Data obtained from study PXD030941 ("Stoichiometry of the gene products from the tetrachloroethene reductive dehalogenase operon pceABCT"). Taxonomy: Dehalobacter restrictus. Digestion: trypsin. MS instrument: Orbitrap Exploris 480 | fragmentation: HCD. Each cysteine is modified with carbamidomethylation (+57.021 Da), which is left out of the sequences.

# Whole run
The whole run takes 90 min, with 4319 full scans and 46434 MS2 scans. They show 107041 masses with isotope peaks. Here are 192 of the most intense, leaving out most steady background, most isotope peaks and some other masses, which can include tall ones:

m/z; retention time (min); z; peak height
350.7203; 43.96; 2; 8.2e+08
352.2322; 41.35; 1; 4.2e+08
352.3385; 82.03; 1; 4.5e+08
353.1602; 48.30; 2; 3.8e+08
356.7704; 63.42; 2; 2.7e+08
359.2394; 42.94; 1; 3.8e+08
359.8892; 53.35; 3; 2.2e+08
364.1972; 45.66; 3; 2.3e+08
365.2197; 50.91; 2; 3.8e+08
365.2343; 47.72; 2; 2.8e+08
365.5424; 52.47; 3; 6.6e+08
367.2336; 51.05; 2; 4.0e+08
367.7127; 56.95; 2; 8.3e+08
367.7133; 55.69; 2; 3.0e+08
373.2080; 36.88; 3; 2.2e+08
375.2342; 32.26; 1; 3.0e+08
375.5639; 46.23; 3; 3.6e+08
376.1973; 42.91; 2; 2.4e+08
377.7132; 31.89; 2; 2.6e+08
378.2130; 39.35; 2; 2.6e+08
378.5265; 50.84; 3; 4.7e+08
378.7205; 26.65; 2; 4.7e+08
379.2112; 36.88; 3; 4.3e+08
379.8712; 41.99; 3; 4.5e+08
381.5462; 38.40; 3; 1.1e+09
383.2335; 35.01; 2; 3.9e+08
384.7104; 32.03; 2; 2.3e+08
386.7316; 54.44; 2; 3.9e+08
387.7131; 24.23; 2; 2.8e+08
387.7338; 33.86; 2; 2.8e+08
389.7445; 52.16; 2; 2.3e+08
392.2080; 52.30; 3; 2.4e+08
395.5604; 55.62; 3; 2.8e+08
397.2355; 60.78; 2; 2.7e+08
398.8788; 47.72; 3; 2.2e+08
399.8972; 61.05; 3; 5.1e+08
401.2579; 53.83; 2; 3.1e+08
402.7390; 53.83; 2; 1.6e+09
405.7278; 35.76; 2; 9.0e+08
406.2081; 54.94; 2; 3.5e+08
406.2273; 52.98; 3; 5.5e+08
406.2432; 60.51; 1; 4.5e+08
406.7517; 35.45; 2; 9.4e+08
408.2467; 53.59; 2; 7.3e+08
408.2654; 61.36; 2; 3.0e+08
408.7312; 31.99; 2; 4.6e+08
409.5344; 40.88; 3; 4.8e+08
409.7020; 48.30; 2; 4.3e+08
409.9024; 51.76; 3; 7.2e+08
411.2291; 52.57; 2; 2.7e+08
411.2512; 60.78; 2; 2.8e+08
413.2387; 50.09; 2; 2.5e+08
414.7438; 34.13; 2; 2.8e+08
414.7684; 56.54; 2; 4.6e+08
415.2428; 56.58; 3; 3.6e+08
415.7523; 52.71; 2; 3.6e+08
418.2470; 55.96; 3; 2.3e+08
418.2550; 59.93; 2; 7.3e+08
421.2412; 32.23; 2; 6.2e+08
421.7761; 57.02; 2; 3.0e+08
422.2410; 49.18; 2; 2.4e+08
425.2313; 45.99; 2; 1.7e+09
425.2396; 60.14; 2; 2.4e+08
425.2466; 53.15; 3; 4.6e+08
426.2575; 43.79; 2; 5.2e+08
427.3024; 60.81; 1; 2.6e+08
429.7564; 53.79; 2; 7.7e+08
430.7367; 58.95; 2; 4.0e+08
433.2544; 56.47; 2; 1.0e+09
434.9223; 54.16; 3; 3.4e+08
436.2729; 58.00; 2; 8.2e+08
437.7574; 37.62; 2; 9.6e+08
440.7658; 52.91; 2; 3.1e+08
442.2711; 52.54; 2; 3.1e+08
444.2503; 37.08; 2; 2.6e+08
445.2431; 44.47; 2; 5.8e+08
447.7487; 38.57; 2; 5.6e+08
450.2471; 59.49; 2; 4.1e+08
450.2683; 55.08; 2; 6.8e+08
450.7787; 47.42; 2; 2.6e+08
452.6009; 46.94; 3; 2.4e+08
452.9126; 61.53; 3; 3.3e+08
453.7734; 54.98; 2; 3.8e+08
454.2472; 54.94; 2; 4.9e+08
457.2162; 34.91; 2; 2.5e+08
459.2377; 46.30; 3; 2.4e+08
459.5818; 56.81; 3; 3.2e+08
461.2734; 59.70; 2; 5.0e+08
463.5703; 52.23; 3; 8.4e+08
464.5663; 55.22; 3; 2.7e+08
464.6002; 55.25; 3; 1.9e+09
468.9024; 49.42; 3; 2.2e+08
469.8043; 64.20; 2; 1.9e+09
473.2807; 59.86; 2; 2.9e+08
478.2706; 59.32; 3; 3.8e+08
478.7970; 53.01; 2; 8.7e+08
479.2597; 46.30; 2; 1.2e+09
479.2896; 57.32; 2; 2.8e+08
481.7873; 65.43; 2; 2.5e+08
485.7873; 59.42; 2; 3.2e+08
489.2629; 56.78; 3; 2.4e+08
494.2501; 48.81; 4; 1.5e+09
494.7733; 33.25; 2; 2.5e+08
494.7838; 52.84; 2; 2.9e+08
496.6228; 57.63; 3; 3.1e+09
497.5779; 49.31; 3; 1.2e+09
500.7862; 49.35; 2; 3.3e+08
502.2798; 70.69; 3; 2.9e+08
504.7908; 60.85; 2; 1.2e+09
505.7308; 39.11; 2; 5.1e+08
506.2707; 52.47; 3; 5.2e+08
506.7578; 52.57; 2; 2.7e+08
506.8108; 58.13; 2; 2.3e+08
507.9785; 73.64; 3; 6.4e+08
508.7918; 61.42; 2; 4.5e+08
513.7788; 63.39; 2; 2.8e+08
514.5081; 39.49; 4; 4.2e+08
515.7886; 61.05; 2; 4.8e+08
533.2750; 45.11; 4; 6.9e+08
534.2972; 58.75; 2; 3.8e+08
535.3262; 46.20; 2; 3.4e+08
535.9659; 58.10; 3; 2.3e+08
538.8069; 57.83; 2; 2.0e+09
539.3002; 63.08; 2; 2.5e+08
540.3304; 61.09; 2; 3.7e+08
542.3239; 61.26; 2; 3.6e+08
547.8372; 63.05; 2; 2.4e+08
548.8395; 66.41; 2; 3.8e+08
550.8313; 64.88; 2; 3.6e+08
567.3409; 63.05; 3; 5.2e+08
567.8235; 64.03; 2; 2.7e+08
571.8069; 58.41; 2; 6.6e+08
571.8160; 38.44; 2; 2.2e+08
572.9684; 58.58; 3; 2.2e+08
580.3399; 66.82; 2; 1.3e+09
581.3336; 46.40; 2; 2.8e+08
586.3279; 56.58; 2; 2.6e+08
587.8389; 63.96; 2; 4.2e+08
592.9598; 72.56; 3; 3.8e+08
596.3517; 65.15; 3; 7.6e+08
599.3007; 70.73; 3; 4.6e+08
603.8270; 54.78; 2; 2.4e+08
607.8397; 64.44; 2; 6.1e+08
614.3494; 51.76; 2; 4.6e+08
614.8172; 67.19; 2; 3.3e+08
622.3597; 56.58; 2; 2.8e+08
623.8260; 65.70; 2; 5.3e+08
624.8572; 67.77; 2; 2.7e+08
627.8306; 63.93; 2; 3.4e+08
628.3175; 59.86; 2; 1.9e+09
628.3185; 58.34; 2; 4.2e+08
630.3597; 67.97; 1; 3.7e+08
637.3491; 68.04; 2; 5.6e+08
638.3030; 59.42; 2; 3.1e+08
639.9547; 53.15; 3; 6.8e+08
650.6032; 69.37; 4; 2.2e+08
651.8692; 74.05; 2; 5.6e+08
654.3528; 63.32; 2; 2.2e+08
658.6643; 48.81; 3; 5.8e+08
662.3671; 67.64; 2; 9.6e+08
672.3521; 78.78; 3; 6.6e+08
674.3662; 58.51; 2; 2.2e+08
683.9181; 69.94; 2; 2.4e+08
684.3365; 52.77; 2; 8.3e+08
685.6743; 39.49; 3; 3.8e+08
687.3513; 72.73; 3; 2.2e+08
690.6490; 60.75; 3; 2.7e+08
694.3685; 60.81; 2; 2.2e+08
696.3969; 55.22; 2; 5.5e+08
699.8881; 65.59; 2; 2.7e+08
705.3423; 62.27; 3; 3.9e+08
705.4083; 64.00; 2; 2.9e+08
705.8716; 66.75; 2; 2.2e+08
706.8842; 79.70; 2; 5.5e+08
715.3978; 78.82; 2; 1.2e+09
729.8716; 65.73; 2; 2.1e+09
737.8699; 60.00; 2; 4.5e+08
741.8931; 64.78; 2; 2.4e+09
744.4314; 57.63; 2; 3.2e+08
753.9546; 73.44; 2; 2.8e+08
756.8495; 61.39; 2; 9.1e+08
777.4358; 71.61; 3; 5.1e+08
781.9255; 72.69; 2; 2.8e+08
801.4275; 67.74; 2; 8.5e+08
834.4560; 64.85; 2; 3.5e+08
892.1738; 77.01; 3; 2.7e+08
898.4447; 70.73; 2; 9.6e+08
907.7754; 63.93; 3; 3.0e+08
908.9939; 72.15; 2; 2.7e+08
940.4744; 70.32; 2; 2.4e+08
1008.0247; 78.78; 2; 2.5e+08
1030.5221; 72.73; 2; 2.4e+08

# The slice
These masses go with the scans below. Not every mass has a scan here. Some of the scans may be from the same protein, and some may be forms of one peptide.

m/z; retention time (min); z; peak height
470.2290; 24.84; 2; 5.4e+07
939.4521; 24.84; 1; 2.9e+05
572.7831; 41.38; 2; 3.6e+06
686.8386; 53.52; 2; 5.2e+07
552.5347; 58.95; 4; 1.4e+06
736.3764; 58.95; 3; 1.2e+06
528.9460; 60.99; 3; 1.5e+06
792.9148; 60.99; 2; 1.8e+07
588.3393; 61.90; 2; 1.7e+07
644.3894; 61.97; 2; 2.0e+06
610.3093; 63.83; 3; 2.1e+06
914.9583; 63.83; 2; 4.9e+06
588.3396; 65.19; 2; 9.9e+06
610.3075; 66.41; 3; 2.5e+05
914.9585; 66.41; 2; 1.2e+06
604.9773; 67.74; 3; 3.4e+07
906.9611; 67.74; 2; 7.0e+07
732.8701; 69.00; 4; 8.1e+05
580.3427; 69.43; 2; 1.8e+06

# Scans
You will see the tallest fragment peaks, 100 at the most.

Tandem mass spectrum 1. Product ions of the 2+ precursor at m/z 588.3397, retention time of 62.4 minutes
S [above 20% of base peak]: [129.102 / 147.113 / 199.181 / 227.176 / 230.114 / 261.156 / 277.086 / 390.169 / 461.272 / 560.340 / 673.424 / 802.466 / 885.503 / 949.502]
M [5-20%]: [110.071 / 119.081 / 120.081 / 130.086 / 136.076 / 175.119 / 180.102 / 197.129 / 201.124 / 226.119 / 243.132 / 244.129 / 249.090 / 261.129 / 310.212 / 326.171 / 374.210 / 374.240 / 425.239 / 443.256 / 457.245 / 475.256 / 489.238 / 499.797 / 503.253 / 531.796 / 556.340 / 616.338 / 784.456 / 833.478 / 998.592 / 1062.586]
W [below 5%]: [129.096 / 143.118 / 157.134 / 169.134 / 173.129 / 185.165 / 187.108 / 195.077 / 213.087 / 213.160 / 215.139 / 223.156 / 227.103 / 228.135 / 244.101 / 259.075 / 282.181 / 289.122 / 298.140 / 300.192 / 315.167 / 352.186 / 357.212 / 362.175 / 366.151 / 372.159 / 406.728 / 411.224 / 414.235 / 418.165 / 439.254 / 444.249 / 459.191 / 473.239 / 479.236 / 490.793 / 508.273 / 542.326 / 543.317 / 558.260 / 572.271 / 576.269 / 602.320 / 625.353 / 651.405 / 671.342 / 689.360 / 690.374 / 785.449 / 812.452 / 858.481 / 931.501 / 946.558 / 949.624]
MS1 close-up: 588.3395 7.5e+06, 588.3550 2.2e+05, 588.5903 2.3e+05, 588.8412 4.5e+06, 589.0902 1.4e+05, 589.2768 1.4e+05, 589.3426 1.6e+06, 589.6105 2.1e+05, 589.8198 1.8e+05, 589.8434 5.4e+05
What each peak is: 129.10: y1-H2O, 130.09: y1-NH3, 147.11: y1, 173.13: internal-SL-CO, 185.17: internal-LV-CO, 187.11: internal-VS, 199.18: a2, 201.12: internal-SL, 213.16: internal-LV, 215.14: internal-EL-CO, 227.18: b2, 228.14: internal-LN, 243.13: internal-EL, 244.13: y2-NH3, 249.09: internal-M[Oxidation]E-CO, 259.08: internal-M[Oxidation]E-H2O, 261.13: internal-LM[Oxidation], 261.16: y2, 277.09: internal-M[Oxidation]E, 282.18: internal-LVS-H2O, 300.19: internal-LVS, 310.21: b3-CH4SO, 315.17: internal-SLN, 357.21: y3-NH3, 372.16: internal-LM[Oxidation]E-H2O, 374.21: b3, 374.24: y3, 390.17: internal-LM[Oxidation]E, 414.24: internal-VSLN, 439.25: b4-CH4SO, 443.26: y4-H2O, 444.25: y4-NH3, 461.27: y4, 475.26: y8 2+, 489.24: internal-M[Oxidation]ELV, 499.80: y9-CH4SO 2+, 503.25: b4, 531.80: y9 2+, 542.33: y5-H2O, 543.32: y5-NH3, 556.34: precursor-CH4SO 2+, 560.34: y5, 616.34: b5, 651.41: b6-CH4SO, 673.42: y6, 784.46: y7-H2O, 802.47: y7, 885.50: y8-CH4SO, 949.50: y8, 998.59: y9-CH4SO, 1062.59: y9
Assignment: LLM[Oxidation]ELVSLNK [99%]
Source protein: 2-hydroxyacyl-CoA dehydratase (GQ588_12615, A0A857DJ96)

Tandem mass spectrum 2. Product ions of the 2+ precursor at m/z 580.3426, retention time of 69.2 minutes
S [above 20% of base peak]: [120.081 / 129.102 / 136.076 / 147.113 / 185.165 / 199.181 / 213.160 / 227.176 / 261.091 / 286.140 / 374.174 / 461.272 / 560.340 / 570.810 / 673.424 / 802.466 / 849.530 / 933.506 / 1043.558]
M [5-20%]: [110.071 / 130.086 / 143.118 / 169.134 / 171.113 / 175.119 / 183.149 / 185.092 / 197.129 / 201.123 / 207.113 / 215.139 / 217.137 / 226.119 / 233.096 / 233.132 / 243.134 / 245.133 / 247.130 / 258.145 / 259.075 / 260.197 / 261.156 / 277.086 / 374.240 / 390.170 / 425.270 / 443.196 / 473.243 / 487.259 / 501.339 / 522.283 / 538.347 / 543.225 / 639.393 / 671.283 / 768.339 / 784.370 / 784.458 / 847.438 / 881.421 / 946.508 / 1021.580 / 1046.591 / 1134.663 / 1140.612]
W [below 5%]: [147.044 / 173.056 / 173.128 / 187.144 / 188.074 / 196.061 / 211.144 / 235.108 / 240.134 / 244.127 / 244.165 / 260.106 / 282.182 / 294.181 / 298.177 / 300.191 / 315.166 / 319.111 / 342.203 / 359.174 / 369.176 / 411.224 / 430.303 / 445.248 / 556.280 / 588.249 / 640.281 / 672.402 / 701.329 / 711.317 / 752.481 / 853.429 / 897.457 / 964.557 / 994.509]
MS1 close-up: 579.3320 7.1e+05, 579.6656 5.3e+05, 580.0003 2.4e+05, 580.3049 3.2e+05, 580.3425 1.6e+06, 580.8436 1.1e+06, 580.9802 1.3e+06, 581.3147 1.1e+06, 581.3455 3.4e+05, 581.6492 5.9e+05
Against scan 1, this peptide measures about 15.99 Da lighter. Shared peaks include that scan's b2, y1, y2, y3, y4, y5, y6 and y7. Moved by the same mass: scan 1's b4 to 487.26, y8 to 933.51, y9 to 1046.59.
What each peak is: 129.10: y1-H2O, 130.09: y1-NH3, 147.11: y1, 199.18: a2, 227.18: b2, 244.13: y2-NH3, 261.16: y2, 282.18: internal-LVS-H2O, 300.19: internal-LVS, 315.17: internal-SLN, 342.20: internal-ELV, 374.17: internal-LME, 374.24: y3, 461.27: y4, 473.24: internal-MELV, 487.26: b4, 560.34: y5, 673.42: y6, 784.46: y7-H2O, 802.47: y7, 933.51: y8, 1046.59: y9
Assignment: LLMELVSLNK [99%]
Source protein: 2-hydroxyacyl-CoA dehydratase (GQ588_12615, A0A857DJ96)
Further peaks fit a co-eluting peptide: IVIEM[Oxidation]IGDPLTHIIR (3+), giving 175.12: y1, 213.16: b2, 538.35: y4, 639.39: y5, 752.48: y6, 849.53: y7, 964.56: y8, 1021.58: y9, 1134.66: y10

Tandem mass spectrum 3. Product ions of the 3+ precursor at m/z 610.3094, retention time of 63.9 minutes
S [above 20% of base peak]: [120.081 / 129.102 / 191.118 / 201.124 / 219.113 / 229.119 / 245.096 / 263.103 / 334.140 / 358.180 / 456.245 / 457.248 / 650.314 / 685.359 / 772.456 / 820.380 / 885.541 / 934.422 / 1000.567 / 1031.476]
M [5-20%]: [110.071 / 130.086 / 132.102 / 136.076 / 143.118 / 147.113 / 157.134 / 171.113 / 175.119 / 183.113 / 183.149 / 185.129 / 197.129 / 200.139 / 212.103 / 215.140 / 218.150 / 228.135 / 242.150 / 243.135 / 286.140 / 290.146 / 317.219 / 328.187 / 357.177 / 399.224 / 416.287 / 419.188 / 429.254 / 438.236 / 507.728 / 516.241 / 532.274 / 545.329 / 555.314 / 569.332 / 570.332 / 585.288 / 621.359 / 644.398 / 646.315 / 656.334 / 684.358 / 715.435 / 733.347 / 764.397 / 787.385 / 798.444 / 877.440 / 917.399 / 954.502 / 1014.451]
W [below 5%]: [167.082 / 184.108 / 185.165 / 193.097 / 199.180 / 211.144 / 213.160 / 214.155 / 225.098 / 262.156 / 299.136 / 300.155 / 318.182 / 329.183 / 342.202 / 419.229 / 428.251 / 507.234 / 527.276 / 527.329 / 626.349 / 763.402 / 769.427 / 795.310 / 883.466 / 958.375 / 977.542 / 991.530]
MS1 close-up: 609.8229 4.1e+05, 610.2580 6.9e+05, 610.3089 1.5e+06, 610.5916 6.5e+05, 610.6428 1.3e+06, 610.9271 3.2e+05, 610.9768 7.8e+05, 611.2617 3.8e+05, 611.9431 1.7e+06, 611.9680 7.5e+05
What each peak is: 175.12: y1, 245.10: b2, 290.15: y2, 299.14: internal-PNS, 328.19: internal-VLD, 342.20: internal-LDI, 357.18: internal-NLE, 358.18: b3, 419.19: y3, 429.25: a4, 457.25: b4, 507.23: y9-H2O 2+, 507.73: y9-NH3 2+, 516.24: y9 2+, 532.27: y4, 570.33: b5, 621.36: b6-CH4SO, 646.32: y5, 685.36: b6, 733.35: y6, 798.44: b7, 820.38: y7, 917.40: y8-NH3, 934.42: y8, 991.53: b9-H2O, 1014.45: y9-NH3, 1031.48: y9
Assignment: PM[Oxidation]IVLDIPNSSNLEDR [98%]
Source protein: 2-hydroxyacyl-CoA dehydratase (GQ588_12615, A0A857DJ96)

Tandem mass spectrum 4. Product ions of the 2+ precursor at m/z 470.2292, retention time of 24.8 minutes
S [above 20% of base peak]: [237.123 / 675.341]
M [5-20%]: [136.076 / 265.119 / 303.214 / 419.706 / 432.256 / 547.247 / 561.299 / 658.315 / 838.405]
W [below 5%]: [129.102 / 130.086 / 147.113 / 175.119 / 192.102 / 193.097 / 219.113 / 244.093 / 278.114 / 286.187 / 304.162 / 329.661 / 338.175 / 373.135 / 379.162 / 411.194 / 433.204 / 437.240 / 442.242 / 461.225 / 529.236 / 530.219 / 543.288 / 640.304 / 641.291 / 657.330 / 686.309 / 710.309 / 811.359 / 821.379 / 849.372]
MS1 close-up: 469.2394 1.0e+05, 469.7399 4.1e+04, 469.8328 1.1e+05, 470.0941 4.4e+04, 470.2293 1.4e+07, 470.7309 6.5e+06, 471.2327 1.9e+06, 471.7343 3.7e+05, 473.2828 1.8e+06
What each peak is: 129.10: y1-H2O, 130.09: y1-NH3, 136.08: imm(Y), 147.11: y1, 237.12: a2, 244.09: internal-NE, 265.12: b2, 278.11: internal-YN, 286.19: y2-NH3, 303.21: y2, 329.66: y5-NH3 2+, 338.18: y5 2+, 373.14: internal-NEE, 379.16: b3, 411.19: y6-NH3 2+, 419.71: y6 2+, 432.26: y3, 461.23: precursor-H2O 2+, 529.24: internal-NEER, 543.29: y4-H2O, 561.30: y4, 657.33: y5-H2O, 658.32: y5-NH3, 675.34: y5, 821.38: y6-NH3, 838.41: y6
Assignment: TYNEERK [99%]
Source protein: 2-hydroxyacyl-CoA dehydratase (GQ588_12615, A0A857DJ96)

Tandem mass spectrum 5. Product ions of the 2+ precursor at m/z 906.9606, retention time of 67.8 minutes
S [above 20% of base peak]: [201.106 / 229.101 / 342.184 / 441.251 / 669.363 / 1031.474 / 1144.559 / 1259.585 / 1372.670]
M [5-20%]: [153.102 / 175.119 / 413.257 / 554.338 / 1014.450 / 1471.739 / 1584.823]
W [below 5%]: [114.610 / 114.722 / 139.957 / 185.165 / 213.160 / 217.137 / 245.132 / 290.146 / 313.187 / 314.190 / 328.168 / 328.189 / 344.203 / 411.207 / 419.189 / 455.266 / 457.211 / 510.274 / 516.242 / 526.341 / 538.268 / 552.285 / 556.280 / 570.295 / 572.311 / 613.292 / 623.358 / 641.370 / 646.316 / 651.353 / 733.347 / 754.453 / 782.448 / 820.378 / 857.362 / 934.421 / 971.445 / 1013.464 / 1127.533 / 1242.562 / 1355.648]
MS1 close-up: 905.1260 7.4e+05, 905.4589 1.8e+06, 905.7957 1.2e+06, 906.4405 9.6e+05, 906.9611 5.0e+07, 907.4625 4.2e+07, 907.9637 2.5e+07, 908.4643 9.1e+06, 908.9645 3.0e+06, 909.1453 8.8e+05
Relative to scan 3, this peptide measures about 16.00 Da lighter. The peaks in common include that scan's y2, y3, y5, y6, y7, y8, y9 and y9 2+. Shifted by that mass: that scan's b2 to 229.10, b3 to 342.18, b4 to 441.25, b5 to 554.34, b6 to 669.36.
What each peak is: 175.12: y1, 185.17: internal-IV-CO, 201.11: a2, 213.16: internal-IV, 217.14: internal-MI-CO, 229.10: b2, 245.13: internal-MI, 290.15: y2, 314.19: a3, 328.19: internal-VLD, 342.18: b3, 344.20: internal-MIV, 413.26: a4, 419.19: y3, 441.25: b4, 516.24: y9 2+, 526.34: a5, 554.34: b5, 613.29: internal-PNSSNL, 641.37: a6, 646.32: y5, 651.35: b6-H2O, 669.36: b6, 733.35: y6, 754.45: a7, 782.45: b7, 820.38: y7, 934.42: y8, 1013.46: y9-H2O, 1014.45: y9-NH3, 1031.47: y9, 1127.53: y10-NH3, 1144.56: y10, 1242.56: y11-NH3, 1259.59: y11, 1355.65: y12-NH3, 1372.67: y12, 1471.74: y13, 1584.82: y14
Assignment: PMIVLDIPNSSNLEDR [99%]
Source protein: 2-hydroxyacyl-CoA dehydratase (GQ588_12615, A0A857DJ96)

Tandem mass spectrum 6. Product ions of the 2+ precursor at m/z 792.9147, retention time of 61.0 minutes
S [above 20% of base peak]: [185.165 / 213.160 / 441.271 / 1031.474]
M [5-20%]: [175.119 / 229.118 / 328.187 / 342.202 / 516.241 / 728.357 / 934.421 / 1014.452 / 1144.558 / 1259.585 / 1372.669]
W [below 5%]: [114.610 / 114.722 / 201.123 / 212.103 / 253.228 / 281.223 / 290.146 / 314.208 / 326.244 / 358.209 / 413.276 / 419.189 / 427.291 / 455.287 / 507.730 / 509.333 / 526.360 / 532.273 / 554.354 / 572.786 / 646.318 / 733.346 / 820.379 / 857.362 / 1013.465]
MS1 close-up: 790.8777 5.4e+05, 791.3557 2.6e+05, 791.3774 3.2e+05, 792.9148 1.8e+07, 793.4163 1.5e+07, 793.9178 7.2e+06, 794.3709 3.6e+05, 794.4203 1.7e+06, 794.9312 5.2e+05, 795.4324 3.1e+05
Relative to scan 5, the neutral mass is about 228.09 Da lighter. The peaks in common include scan 5's y6, y7, y8, y9, y9 2+, y10, y11 and y12. Moved by the same mass: that scan's b4 to 213.16 (b2 here), b5 to 326.24 (b3 here), b6 to 441.27 (b4 here), b7 to 554.35 (b5 here).
What each peak is: 175.12: y1, 185.17: a2, 201.12: internal-LD-CO, 212.10: internal-PN, 213.16: b2, 229.12: internal-LD, 290.15: y2, 326.24: b3, 328.19: internal-VLD, 342.20: internal-LDI, 413.28: a4, 419.19: y3, 441.27: b4, 507.73: y9-NH3 2+, 516.24: y9 2+, 526.36: a5, 532.27: y4, 554.35: b5, 572.79: y10 2+, 646.32: y5, 733.35: y6, 820.38: y7, 934.42: y8, 1013.47: y9-H2O, 1014.45: y9-NH3, 1031.47: y9, 1144.56: y10, 1259.59: y11, 1372.67: y12
Assignment: IVLDIPNSSNLEDR [99%]
Source protein: 2-hydroxyacyl-CoA dehydratase (GQ588_12615, A0A857DJ96)

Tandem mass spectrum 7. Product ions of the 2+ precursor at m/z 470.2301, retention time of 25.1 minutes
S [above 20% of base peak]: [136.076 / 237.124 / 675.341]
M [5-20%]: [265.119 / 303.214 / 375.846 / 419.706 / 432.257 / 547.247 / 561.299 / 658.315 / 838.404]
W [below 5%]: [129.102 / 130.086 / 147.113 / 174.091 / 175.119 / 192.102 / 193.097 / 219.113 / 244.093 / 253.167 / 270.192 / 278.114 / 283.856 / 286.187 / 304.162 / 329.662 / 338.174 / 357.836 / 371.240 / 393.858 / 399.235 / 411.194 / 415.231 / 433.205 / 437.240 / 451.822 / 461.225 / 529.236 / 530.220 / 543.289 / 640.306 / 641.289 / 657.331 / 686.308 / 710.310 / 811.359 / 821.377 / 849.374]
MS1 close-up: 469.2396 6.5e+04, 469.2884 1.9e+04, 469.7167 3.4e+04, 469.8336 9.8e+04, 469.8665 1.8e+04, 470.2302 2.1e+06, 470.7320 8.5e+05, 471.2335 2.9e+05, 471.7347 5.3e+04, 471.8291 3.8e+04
Same precursor as scan 4 and at about the same time. Recurring here: that scan's y1, y2, y3, y4, y5, y5 2+, y6 and y6 2+.
What each peak is: 129.10: y1-H2O, 130.09: y1-NH3, 136.08: imm(Y), 147.11: y1, 237.12: a2, 244.09: internal-NE, 265.12: b2, 278.11: internal-YN, 286.19: y2-NH3, 303.21: y2, 329.66: y5-NH3 2+, 338.17: y5 2+, 411.19: y6-NH3 2+, 415.23: y3-NH3, 419.71: y6 2+, 432.26: y3, 461.23: precursor-H2O 2+, 529.24: internal-NEER, 543.29: y4-H2O, 561.30: y4, 657.33: y5-H2O, 658.32: y5-NH3, 675.34: y5, 821.38: y6-NH3, 838.40: y6
Assignment: TYNEERK [99%]
Source protein: 2-hydroxyacyl-CoA dehydratase (GQ588_12615, A0A857DJ96)

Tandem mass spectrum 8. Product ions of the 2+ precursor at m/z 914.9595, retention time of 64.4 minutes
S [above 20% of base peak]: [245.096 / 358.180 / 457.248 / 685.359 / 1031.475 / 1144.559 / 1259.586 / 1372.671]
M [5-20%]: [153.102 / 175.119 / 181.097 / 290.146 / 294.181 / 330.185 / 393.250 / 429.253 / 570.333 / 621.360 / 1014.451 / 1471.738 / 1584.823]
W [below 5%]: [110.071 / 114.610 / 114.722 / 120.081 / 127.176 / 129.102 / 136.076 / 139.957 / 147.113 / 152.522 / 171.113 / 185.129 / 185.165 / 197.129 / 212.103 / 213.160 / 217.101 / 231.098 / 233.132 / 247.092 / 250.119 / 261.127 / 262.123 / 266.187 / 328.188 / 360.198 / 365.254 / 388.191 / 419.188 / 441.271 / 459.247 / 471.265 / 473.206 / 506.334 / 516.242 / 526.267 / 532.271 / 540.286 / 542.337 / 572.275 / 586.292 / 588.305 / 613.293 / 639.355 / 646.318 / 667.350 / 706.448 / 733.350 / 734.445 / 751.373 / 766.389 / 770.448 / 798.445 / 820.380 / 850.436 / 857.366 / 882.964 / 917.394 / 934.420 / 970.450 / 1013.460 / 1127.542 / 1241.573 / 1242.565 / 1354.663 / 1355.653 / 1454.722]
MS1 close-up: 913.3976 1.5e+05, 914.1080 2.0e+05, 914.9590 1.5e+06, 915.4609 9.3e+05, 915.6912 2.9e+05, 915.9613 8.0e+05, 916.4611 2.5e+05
Same neutral mass as scan 3, at another charge and at about the same time. The peaks in common include scan 3's y3, y4, y5, y6, y7, y8, y9 and y9 2+.
What each peak is: 175.12: y1, 181.10: b2-CH4SO, 185.17: internal-IV-CO, 212.10: internal-PN, 213.16: internal-IV, 217.10: a2, 233.13: internal-M[Oxidation]I-CO, 245.10: b2, 261.13: internal-M[Oxidation]I, 290.15: y2, 294.18: b3-CH4SO, 328.19: internal-VLD, 330.19: a3, 358.18: b3, 360.20: internal-M[Oxidation]IV, 393.25: b4-CH4SO, 419.19: y3, 429.25: a4, 441.27: internal-IVLD, 457.25: b4, 506.33: b5-CH4SO, 516.24: y9 2+, 532.27: y4, 542.34: a5, 570.33: b5, 613.29: internal-PNSSNL, 621.36: b6-CH4SO, 646.32: y5, 667.35: b6-H2O, 685.36: b6, 733.35: y6, 734.45: b7-CH4SO, 770.45: a7, 798.45: b7, 820.38: y7, 882.96: precursor-CH4SO 2+, 917.39: y8-NH3, 934.42: y8, 1013.46: y9-H2O, 1014.45: y9-NH3, 1031.48: y9, 1127.54: y10-NH3, 1144.56: y10, 1241.57: y11-H2O, 1242.57: y11-NH3, 1259.59: y11, 1354.66: y12-H2O, 1355.65: y12-NH3, 1372.67: y12, 1454.72: y13-NH3, 1471.74: y13, 1584.82: y14
Assignment: PM[Oxidation]IVLDIPNSSNLEDR [98%]
Source protein: 2-hydroxyacyl-CoA dehydratase (GQ588_12615, A0A857DJ96)

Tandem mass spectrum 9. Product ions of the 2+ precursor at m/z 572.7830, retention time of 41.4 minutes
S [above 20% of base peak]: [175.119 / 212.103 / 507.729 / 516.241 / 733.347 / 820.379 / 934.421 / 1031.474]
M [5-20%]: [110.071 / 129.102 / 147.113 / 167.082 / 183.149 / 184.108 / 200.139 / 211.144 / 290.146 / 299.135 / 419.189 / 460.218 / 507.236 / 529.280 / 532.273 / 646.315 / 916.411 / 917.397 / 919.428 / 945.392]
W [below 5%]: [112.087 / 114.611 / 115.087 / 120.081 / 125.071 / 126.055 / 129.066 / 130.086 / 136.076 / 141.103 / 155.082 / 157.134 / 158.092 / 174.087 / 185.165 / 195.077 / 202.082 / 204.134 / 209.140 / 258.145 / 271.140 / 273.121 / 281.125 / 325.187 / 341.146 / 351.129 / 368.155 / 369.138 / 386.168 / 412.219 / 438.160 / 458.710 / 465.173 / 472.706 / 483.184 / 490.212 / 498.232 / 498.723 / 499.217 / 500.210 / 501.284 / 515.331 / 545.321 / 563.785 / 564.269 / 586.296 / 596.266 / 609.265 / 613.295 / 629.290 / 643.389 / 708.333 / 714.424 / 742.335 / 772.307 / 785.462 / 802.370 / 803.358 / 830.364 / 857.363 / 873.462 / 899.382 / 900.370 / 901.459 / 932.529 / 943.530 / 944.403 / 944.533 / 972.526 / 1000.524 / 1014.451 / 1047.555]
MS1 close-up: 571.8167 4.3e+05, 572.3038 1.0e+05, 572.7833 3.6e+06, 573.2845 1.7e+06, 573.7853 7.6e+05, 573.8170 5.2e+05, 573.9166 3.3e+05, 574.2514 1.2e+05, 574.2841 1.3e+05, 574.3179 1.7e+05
Compared with scan 6, the neutral mass is about 440.26 Da lighter. The peaks in common include scan 6's y3, y4, y5, y6, y7, y8, y9 and y9 2+.
What each peak is: 112.09: imm(R-NH3), 158.09: y1-NH3, 174.09: internal-NS-CO, 175.12: y1, 183.15: a2, 184.11: internal-PN-CO, 202.08: internal-NS, 211.14: b2, 212.10: internal-PN, 273.12: y2-NH3, 281.13: internal-PNS-H2O, 290.15: y2, 299.14: internal-PNS, 325.19: b3, 386.17: internal-PNSS, 412.22: b4, 419.19: y3, 458.71: y8-H2O 2+, 500.21: internal-PNSSN, 507.24: y9-H2O 2+, 507.73: y9-NH3 2+, 516.24: y9 2+, 532.27: y4, 564.27: precursor-NH3 2+, 596.27: b6-NH3, 613.30: b6, 629.29: y5-NH3, 646.32: y5, 733.35: y6, 802.37: y7-H2O, 803.36: y7-NH3, 820.38: y7, 916.41: y8-H2O, 917.40: y8-NH3, 934.42: y8, 1014.45: y9-NH3, 1031.47: y9
Assignment: IPNSSNLEDR [99%]
Source protein: 2-hydroxyacyl-CoA dehydratase (GQ588_12615, A0A857DJ96)

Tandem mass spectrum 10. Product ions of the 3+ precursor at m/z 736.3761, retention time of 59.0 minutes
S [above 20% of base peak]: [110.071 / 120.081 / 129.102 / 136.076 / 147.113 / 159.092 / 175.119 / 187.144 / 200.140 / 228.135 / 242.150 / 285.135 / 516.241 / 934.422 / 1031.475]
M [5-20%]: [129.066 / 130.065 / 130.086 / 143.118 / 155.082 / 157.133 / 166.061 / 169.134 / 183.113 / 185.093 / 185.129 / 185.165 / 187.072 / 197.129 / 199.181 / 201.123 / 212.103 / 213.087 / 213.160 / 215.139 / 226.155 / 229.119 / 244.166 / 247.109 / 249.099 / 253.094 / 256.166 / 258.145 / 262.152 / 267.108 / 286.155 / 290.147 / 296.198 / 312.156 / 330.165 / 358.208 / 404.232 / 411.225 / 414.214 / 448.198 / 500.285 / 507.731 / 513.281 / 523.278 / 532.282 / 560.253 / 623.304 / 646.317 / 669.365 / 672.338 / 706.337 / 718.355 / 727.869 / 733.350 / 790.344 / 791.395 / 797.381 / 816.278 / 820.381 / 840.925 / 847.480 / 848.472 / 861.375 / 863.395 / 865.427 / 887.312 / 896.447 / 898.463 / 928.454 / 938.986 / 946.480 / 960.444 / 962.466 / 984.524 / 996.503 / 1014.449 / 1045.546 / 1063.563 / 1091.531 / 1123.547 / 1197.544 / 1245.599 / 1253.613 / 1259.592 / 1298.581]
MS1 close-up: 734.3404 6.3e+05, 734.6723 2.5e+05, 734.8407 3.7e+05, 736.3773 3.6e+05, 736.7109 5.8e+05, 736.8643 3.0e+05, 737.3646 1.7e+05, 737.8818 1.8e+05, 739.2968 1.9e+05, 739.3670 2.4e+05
Against scan 5, this peptide measures about 394.20 Da heavier. Recurring here: scan 5's y2, y5, y6, y7, y8, y9, y9 2+ and y11. Shifted by that mass: that scan's b2 to 623.30 (b5 here), b6 to 1063.56 (b9 here).
What each peak is: 110.07: imm(H), 175.12: y1, 249.10: b2-H2O, 267.11: b2, 290.15: y2, 312.16: b5 2+, 507.73: y9-NH3 2+, 516.24: y9 2+, 523.28: b9-H2O 2+, 532.28: y4, 623.30: b5, 646.32: y5, 669.37: internal-PMIVLD, 727.87: y13-NH3 2+, 733.35: y6, 820.38: y7, 898.46: y16-NH3 2+, 934.42: y8, 1014.45: y9-NH3, 1031.48: y9, 1045.55: b9-H2O, 1063.56: b9, 1259.59: y11
Assignment: EHKPMIVLDIPNSSNLEDR [99%]
Source protein: 2-hydroxyacyl-CoA dehydratase (GQ588_12615, A0A857DJ96)

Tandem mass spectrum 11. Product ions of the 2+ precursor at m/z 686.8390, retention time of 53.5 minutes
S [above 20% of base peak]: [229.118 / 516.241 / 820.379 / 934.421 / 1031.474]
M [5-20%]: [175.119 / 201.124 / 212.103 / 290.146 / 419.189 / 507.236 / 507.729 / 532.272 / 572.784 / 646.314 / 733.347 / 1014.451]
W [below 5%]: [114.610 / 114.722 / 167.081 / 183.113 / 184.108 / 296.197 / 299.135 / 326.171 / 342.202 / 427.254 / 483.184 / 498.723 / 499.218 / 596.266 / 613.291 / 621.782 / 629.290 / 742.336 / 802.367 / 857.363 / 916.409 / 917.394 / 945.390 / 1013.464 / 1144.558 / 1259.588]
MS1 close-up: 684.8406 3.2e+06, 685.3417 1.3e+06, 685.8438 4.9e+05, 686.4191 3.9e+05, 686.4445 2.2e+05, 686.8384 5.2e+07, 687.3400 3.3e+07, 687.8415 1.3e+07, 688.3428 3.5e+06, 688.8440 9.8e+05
Compared with scan 6, this peptide measures about 212.15 Da lighter. Shared peaks include scan 6's y6, y7, y8, y9, y9 2+, y10, y10 2+ and y11. Moved by the same mass: that scan's b4 to 229.12 (b2 here), b5 to 342.20 (b3 here).
What each peak is: 175.12: y1, 184.11: internal-PN-CO, 201.12: a2, 212.10: internal-PN, 229.12: b2, 290.15: y2, 299.14: internal-PNS, 326.17: internal-DIP, 342.20: b3, 419.19: y3, 507.24: y9-H2O 2+, 507.73: y9-NH3 2+, 516.24: y9 2+, 532.27: y4, 572.78: y10 2+, 613.29: internal-PNSSNL, 621.78: y11-NH3 2+, 629.29: y5-NH3, 646.31: y5, 733.35: y6, 802.37: y7-H2O, 820.38: y7, 916.41: y8-H2O, 917.39: y8-NH3, 934.42: y8, 1013.46: y9-H2O, 1014.45: y9-NH3, 1031.47: y9, 1144.56: y10, 1259.59: y11
Assignment: LDIPNSSNLEDR [99%]
Source protein: 2-hydroxyacyl-CoA dehydratase (GQ588_12615, A0A857DJ96)

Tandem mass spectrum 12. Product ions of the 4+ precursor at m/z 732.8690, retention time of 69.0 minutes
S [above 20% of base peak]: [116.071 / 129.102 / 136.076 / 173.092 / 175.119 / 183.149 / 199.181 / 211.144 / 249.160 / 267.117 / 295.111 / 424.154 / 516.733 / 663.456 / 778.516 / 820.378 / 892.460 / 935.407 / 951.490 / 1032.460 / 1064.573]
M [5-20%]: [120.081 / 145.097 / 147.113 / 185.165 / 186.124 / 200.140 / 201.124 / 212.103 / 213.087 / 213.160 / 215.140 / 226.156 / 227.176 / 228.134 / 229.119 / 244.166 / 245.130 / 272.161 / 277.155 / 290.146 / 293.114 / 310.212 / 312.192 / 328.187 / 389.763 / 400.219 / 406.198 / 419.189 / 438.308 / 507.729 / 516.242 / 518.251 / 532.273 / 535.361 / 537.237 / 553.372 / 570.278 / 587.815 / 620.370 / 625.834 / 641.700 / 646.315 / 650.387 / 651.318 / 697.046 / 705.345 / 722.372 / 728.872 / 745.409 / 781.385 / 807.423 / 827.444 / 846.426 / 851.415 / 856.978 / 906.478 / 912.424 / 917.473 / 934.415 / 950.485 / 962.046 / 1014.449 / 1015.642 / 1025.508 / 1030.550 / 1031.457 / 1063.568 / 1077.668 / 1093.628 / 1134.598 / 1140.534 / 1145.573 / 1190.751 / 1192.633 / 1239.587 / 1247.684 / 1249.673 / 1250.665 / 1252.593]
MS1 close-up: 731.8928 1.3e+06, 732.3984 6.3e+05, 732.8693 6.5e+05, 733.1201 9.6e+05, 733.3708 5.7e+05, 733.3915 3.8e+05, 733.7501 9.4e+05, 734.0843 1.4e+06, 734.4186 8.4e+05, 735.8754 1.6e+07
Against scan 10, the neutral mass is about 721.34 Da heavier. The peaks in common include scan 10's y1, y2, y4, y5 and y7.
What each peak is: 136.08: imm(Y), 175.12: y1, 267.12: a2, 290.15: y2, 295.11: b2, 328.19: internal-VLD, 406.20: internal-YEL, 419.19: y3, 424.15: b3, 507.73: y9-H2O 2+, 516.73: y9 2+, 532.27: y4, 537.24: b4, 646.32: y5, 728.87: b12 2+, 820.38: y7, 892.46: b15 2+, 935.41: y8, 1014.45: y9-H2O, 1032.46: y9
Assignment: MYELLAEHKPMIVLDIPN[Deamidated]SSNLEDR [99%]
Source protein: 2-hydroxyacyl-CoA dehydratase (GQ588_12615, A0A857DJ96)

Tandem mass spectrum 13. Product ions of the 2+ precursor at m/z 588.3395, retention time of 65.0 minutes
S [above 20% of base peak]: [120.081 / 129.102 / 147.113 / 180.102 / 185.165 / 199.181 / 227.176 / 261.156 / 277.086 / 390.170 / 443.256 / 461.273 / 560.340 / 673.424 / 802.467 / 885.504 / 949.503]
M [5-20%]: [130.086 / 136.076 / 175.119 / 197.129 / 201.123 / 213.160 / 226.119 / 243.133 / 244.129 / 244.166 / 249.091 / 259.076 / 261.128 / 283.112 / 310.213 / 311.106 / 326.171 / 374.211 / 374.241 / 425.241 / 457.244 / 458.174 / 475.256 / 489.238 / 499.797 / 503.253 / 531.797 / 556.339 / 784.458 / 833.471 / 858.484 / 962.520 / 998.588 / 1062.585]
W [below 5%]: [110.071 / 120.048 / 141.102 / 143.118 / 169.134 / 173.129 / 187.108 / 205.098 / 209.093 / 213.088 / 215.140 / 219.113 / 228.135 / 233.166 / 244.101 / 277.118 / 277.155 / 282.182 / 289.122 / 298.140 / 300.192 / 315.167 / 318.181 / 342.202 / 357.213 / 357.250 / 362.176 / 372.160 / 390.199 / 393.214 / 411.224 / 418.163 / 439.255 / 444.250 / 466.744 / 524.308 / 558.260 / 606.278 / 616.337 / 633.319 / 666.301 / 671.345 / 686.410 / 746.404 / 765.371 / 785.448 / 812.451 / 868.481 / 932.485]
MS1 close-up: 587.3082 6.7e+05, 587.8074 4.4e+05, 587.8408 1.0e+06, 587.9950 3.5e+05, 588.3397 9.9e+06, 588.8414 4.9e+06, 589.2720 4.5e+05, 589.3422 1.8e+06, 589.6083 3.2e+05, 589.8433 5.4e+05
The same precursor as scan 1, but 3 min later. Recurring here: scan 1's y4, y5, y6, y7, y8, y8 2+, y9 and y9 2+.
What each peak is: 129.10: y1-H2O, 130.09: y1-NH3, 147.11: y1, 173.13: internal-SL-CO, 185.17: internal-LV-CO, 187.11: internal-VS, 199.18: a2, 201.12: internal-SL, 213.16: internal-LV, 215.14: internal-EL-CO, 227.18: b2, 228.14: internal-LN, 243.13: internal-EL, 244.13: y2-NH3, 249.09: internal-M[Oxidation]E-CO, 259.08: internal-M[Oxidation]E-H2O, 261.13: internal-LM[Oxidation], 261.16: y2, 277.09: internal-M[Oxidation]E, 282.18: internal-LVS-H2O, 300.19: internal-LVS, 310.21: b3-CH4SO, 315.17: internal-SLN, 342.20: internal-ELV, 357.21: y3-NH3, 372.16: internal-LM[Oxidation]E-H2O, 374.21: b3, 374.24: y3, 390.17: internal-LM[Oxidation]E, 439.26: b4-CH4SO, 443.26: y4-H2O, 444.25: y4-NH3, 461.27: y4, 466.74: y8-NH3 2+, 475.26: y8 2+, 489.24: internal-M[Oxidation]ELV, 499.80: y9-CH4SO 2+, 503.25: b4, 531.80: y9 2+, 556.34: precursor-CH4SO 2+, 560.34: y5, 616.34: b5, 673.42: y6, 784.46: y7-H2O, 785.45: y7-NH3, 802.47: y7, 885.50: y8-CH4SO, 949.50: y8, 998.59: y9-CH4SO, 1062.59: y9
Assignment: LLM[Oxidation]ELVSLNK [99%]
Source protein: 2-hydroxyacyl-CoA dehydratase (GQ588_12615, A0A857DJ96)

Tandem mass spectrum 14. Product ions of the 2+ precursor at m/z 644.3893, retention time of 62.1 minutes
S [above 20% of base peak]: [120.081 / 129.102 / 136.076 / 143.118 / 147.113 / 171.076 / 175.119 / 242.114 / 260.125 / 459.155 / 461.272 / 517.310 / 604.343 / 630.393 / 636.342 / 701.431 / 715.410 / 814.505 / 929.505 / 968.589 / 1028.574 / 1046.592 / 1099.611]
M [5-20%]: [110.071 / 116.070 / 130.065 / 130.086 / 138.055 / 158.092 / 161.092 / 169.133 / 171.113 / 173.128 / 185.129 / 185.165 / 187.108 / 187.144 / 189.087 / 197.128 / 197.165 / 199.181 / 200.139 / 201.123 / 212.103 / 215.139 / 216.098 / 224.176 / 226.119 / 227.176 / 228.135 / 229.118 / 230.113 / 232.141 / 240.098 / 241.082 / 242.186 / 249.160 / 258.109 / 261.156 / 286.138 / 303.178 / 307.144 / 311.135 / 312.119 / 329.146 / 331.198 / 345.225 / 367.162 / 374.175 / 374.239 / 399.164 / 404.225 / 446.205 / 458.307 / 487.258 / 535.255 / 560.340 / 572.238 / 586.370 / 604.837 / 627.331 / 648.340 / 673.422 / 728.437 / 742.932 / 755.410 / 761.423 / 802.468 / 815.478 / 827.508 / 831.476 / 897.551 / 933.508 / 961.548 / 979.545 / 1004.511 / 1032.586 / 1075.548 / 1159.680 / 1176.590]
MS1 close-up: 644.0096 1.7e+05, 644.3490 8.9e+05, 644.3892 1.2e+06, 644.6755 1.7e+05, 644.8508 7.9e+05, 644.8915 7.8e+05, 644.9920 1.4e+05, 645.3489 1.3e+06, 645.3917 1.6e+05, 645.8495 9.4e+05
Relative to scan 2, the neutral mass is about 128.09 Da heavier. Recurring here: scan 2's y2, y3, y4, y5, y6, y7, y8 and y9.
What each peak is: 129.10: y1-H2O, 130.09: y1-NH3, 147.11: y1, 224.18: b2-H2O, 242.19: b2, 261.16: y2, 374.24: y3, 461.27: y4, 560.34: y5, 673.42: y6, 728.44: b6, 802.47: y7, 827.51: b7, 933.51: y8, 1028.57: y9-H2O, 1046.59: y9, 1159.68: y10
Assignment: KLLMELVSLNK [90%]
Source protein: 2-hydroxyacyl-CoA dehydratase (GQ588_12615, A0A857DJ96)
Further peaks fit a co-eluting peptide: TSAVDVEQILGR (2+), giving 175.12: y1, 189.09: b2, 232.14: y2, 260.13: b3, 345.23: y3, 458.31: y4, 586.37: y5, 715.41: y6, 929.51: y8, 1099.61: y10

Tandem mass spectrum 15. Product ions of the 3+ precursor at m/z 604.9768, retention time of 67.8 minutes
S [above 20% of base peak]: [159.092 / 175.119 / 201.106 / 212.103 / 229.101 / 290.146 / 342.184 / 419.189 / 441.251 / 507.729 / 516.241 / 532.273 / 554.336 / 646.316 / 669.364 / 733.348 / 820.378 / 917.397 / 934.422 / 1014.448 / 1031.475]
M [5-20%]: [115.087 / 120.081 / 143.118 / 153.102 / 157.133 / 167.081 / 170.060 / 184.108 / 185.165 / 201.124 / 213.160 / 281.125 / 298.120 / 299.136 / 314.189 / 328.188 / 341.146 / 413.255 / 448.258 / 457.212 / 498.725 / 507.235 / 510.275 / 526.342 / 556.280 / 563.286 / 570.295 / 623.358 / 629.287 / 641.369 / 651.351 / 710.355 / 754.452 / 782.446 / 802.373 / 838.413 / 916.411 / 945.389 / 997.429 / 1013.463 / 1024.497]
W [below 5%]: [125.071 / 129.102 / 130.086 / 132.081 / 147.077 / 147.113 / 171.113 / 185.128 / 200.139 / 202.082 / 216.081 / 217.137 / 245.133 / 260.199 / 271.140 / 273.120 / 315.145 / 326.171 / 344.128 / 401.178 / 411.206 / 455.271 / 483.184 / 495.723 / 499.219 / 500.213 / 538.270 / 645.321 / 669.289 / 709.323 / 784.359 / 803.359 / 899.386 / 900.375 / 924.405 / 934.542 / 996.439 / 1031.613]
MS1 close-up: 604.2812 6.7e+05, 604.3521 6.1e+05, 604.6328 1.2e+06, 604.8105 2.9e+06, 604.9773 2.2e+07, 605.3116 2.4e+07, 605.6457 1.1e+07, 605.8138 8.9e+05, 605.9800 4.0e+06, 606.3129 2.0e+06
The same neutral mass as scan 5, at another charge and at about the same time. Shared peaks include scan 5's y2, y3, y5, y6, y7, y8, y9 and y9 2+.
What each peak is: 175.12: y1, 184.11: internal-PN-CO, 185.17: internal-IV-CO, 201.11: a2, 202.08: internal-NS, 212.10: internal-PN, 213.16: internal-IV, 217.14: internal-MI-CO, 229.10: b2, 245.13: internal-MI, 273.12: y2-NH3, 281.13: internal-PNS-H2O, 290.15: y2, 299.14: internal-PNS, 314.19: a3, 315.15: y5-NH3 2+, 326.17: internal-DIP, 328.19: internal-VLD, 342.18: b3, 401.18: y3-H2O, 413.26: a4, 419.19: y3, 441.25: b4, 500.21: internal-PNSSN, 507.24: y9-H2O 2+, 507.73: y9-NH3 2+, 516.24: y9 2+, 526.34: a5, 532.27: y4, 554.34: b5, 629.29: y5-NH3, 641.37: a6, 646.32: y5, 651.35: b6-H2O, 669.36: b6, 733.35: y6, 754.45: a7, 782.45: b7, 802.37: y7-H2O, 803.36: y7-NH3, 820.38: y7, 916.41: y8-H2O, 917.40: y8-NH3, 934.42: y8, 1013.46: y9-H2O, 1014.45: y9-NH3, 1031.48: y9
Assignment: PMIVLDIPNSSNLEDR [99%]
Source protein: 2-hydroxyacyl-CoA dehydratase (GQ588_12615, A0A857DJ96)

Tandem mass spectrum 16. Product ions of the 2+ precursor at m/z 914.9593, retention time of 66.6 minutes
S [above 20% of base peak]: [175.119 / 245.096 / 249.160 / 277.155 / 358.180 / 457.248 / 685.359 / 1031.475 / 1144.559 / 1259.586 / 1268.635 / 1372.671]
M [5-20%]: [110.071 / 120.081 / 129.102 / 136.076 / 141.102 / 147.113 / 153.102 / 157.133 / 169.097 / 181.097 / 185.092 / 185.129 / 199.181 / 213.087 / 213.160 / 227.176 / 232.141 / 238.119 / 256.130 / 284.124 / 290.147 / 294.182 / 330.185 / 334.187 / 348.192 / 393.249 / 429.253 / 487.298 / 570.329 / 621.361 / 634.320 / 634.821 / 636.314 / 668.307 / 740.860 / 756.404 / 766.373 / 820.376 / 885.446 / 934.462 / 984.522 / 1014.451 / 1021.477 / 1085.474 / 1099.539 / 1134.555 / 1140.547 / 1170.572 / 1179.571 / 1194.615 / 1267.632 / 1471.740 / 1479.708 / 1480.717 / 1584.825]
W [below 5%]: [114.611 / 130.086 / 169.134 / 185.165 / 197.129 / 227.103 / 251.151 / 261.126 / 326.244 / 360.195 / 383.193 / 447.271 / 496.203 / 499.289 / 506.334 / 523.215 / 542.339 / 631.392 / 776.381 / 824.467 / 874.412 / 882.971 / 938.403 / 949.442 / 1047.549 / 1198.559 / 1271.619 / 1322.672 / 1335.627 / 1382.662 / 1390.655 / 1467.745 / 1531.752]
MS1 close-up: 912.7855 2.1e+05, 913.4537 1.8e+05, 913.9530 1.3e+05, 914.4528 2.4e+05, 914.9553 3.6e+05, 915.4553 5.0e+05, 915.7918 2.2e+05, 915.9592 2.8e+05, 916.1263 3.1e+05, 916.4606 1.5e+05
Same precursor as scan 8, but 2 min later. Recurring here: scan 8's y2, y7, y9, y10, y11, y12, y13 and y14.
What each peak is: 175.12: y1, 181.10: b2-CH4SO, 185.17: internal-IV-CO, 213.16: internal-IV, 245.10: b2, 261.13: internal-M[Oxidation]I, 290.15: y2, 294.18: b3-CH4SO, 326.24: internal-IVL, 330.19: a3, 358.18: b3, 360.20: internal-M[Oxidation]IV, 393.25: b4-CH4SO, 429.25: a4, 457.25: b4, 506.33: b5-CH4SO, 542.34: a5, 570.33: b5, 621.36: b6-CH4SO, 685.36: b6, 820.38: y7, 1014.45: y9-NH3, 1031.48: y9, 1144.56: y10, 1259.59: y11, 1372.67: y12, 1471.74: y13, 1584.83: y14
Assignment: PM[Oxidation]IVLDIPNSSNLEDR [98%]
Source protein: 2-hydroxyacyl-CoA dehydratase (GQ588_12615, A0A857DJ96)

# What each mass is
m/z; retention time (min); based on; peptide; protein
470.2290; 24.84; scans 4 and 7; TYNEERK; 2-hydroxyacyl-CoA dehydratase (A0A857DJ96)
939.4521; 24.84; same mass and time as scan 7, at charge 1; TYNEERK; 2-hydroxyacyl-CoA dehydratase (A0A857DJ96)
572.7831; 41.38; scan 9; IPNSSNLEDR; 2-hydroxyacyl-CoA dehydratase (A0A857DJ96)
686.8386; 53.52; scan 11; LDIPNSSNLEDR; 2-hydroxyacyl-CoA dehydratase (A0A857DJ96)
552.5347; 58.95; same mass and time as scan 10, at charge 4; EHKPMIVLDIPNSSNLEDR; 2-hydroxyacyl-CoA dehydratase (A0A857DJ96)
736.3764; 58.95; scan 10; EHKPMIVLDIPNSSNLEDR; 2-hydroxyacyl-CoA dehydratase (A0A857DJ96)
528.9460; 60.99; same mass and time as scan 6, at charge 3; IVLDIPNSSNLEDR; 2-hydroxyacyl-CoA dehydratase (A0A857DJ96)
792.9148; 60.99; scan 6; IVLDIPNSSNLEDR; 2-hydroxyacyl-CoA dehydratase (A0A857DJ96)
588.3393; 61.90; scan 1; LLM[Oxidation]ELVSLNK; 2-hydroxyacyl-CoA dehydratase (A0A857DJ96)
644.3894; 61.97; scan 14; KLLMELVSLNK; 2-hydroxyacyl-CoA dehydratase (A0A857DJ96)
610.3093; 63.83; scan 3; PM[Oxidation]IVLDIPNSSNLEDR; 2-hydroxyacyl-CoA dehydratase (A0A857DJ96)
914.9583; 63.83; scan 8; PM[Oxidation]IVLDIPNSSNLEDR; 2-hydroxyacyl-CoA dehydratase (A0A857DJ96)
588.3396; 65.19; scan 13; LLM[Oxidation]ELVSLNK; 2-hydroxyacyl-CoA dehydratase (A0A857DJ96)
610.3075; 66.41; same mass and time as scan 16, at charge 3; PM[Oxidation]IVLDIPNSSNLEDR; 2-hydroxyacyl-CoA dehydratase (A0A857DJ96)
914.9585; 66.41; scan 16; PM[Oxidation]IVLDIPNSSNLEDR; 2-hydroxyacyl-CoA dehydratase (A0A857DJ96)
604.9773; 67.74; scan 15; PMIVLDIPNSSNLEDR; 2-hydroxyacyl-CoA dehydratase (A0A857DJ96)
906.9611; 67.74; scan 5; PMIVLDIPNSSNLEDR; 2-hydroxyacyl-CoA dehydratase (A0A857DJ96)
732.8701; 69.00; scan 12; MYELLAEHKPMIVLDIPN[Deamidated]SSNLEDR; 2-hydroxyacyl-CoA dehydratase (A0A857DJ96)
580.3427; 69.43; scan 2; LLMELVSLNK; 2-hydroxyacyl-CoA dehydratase (A0A857DJ96)

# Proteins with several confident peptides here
- Scans 1, 2, 3, 4, 5, 6, 7, 8, 9, 10, 11, 12, 13, 14, 15 and 16: 9 peptides of 2-hydroxyacyl-CoA dehydratase (GQ588_12615, A0A857DJ96). These scans cover residues 109-133 and 167-183 of its 380 residues.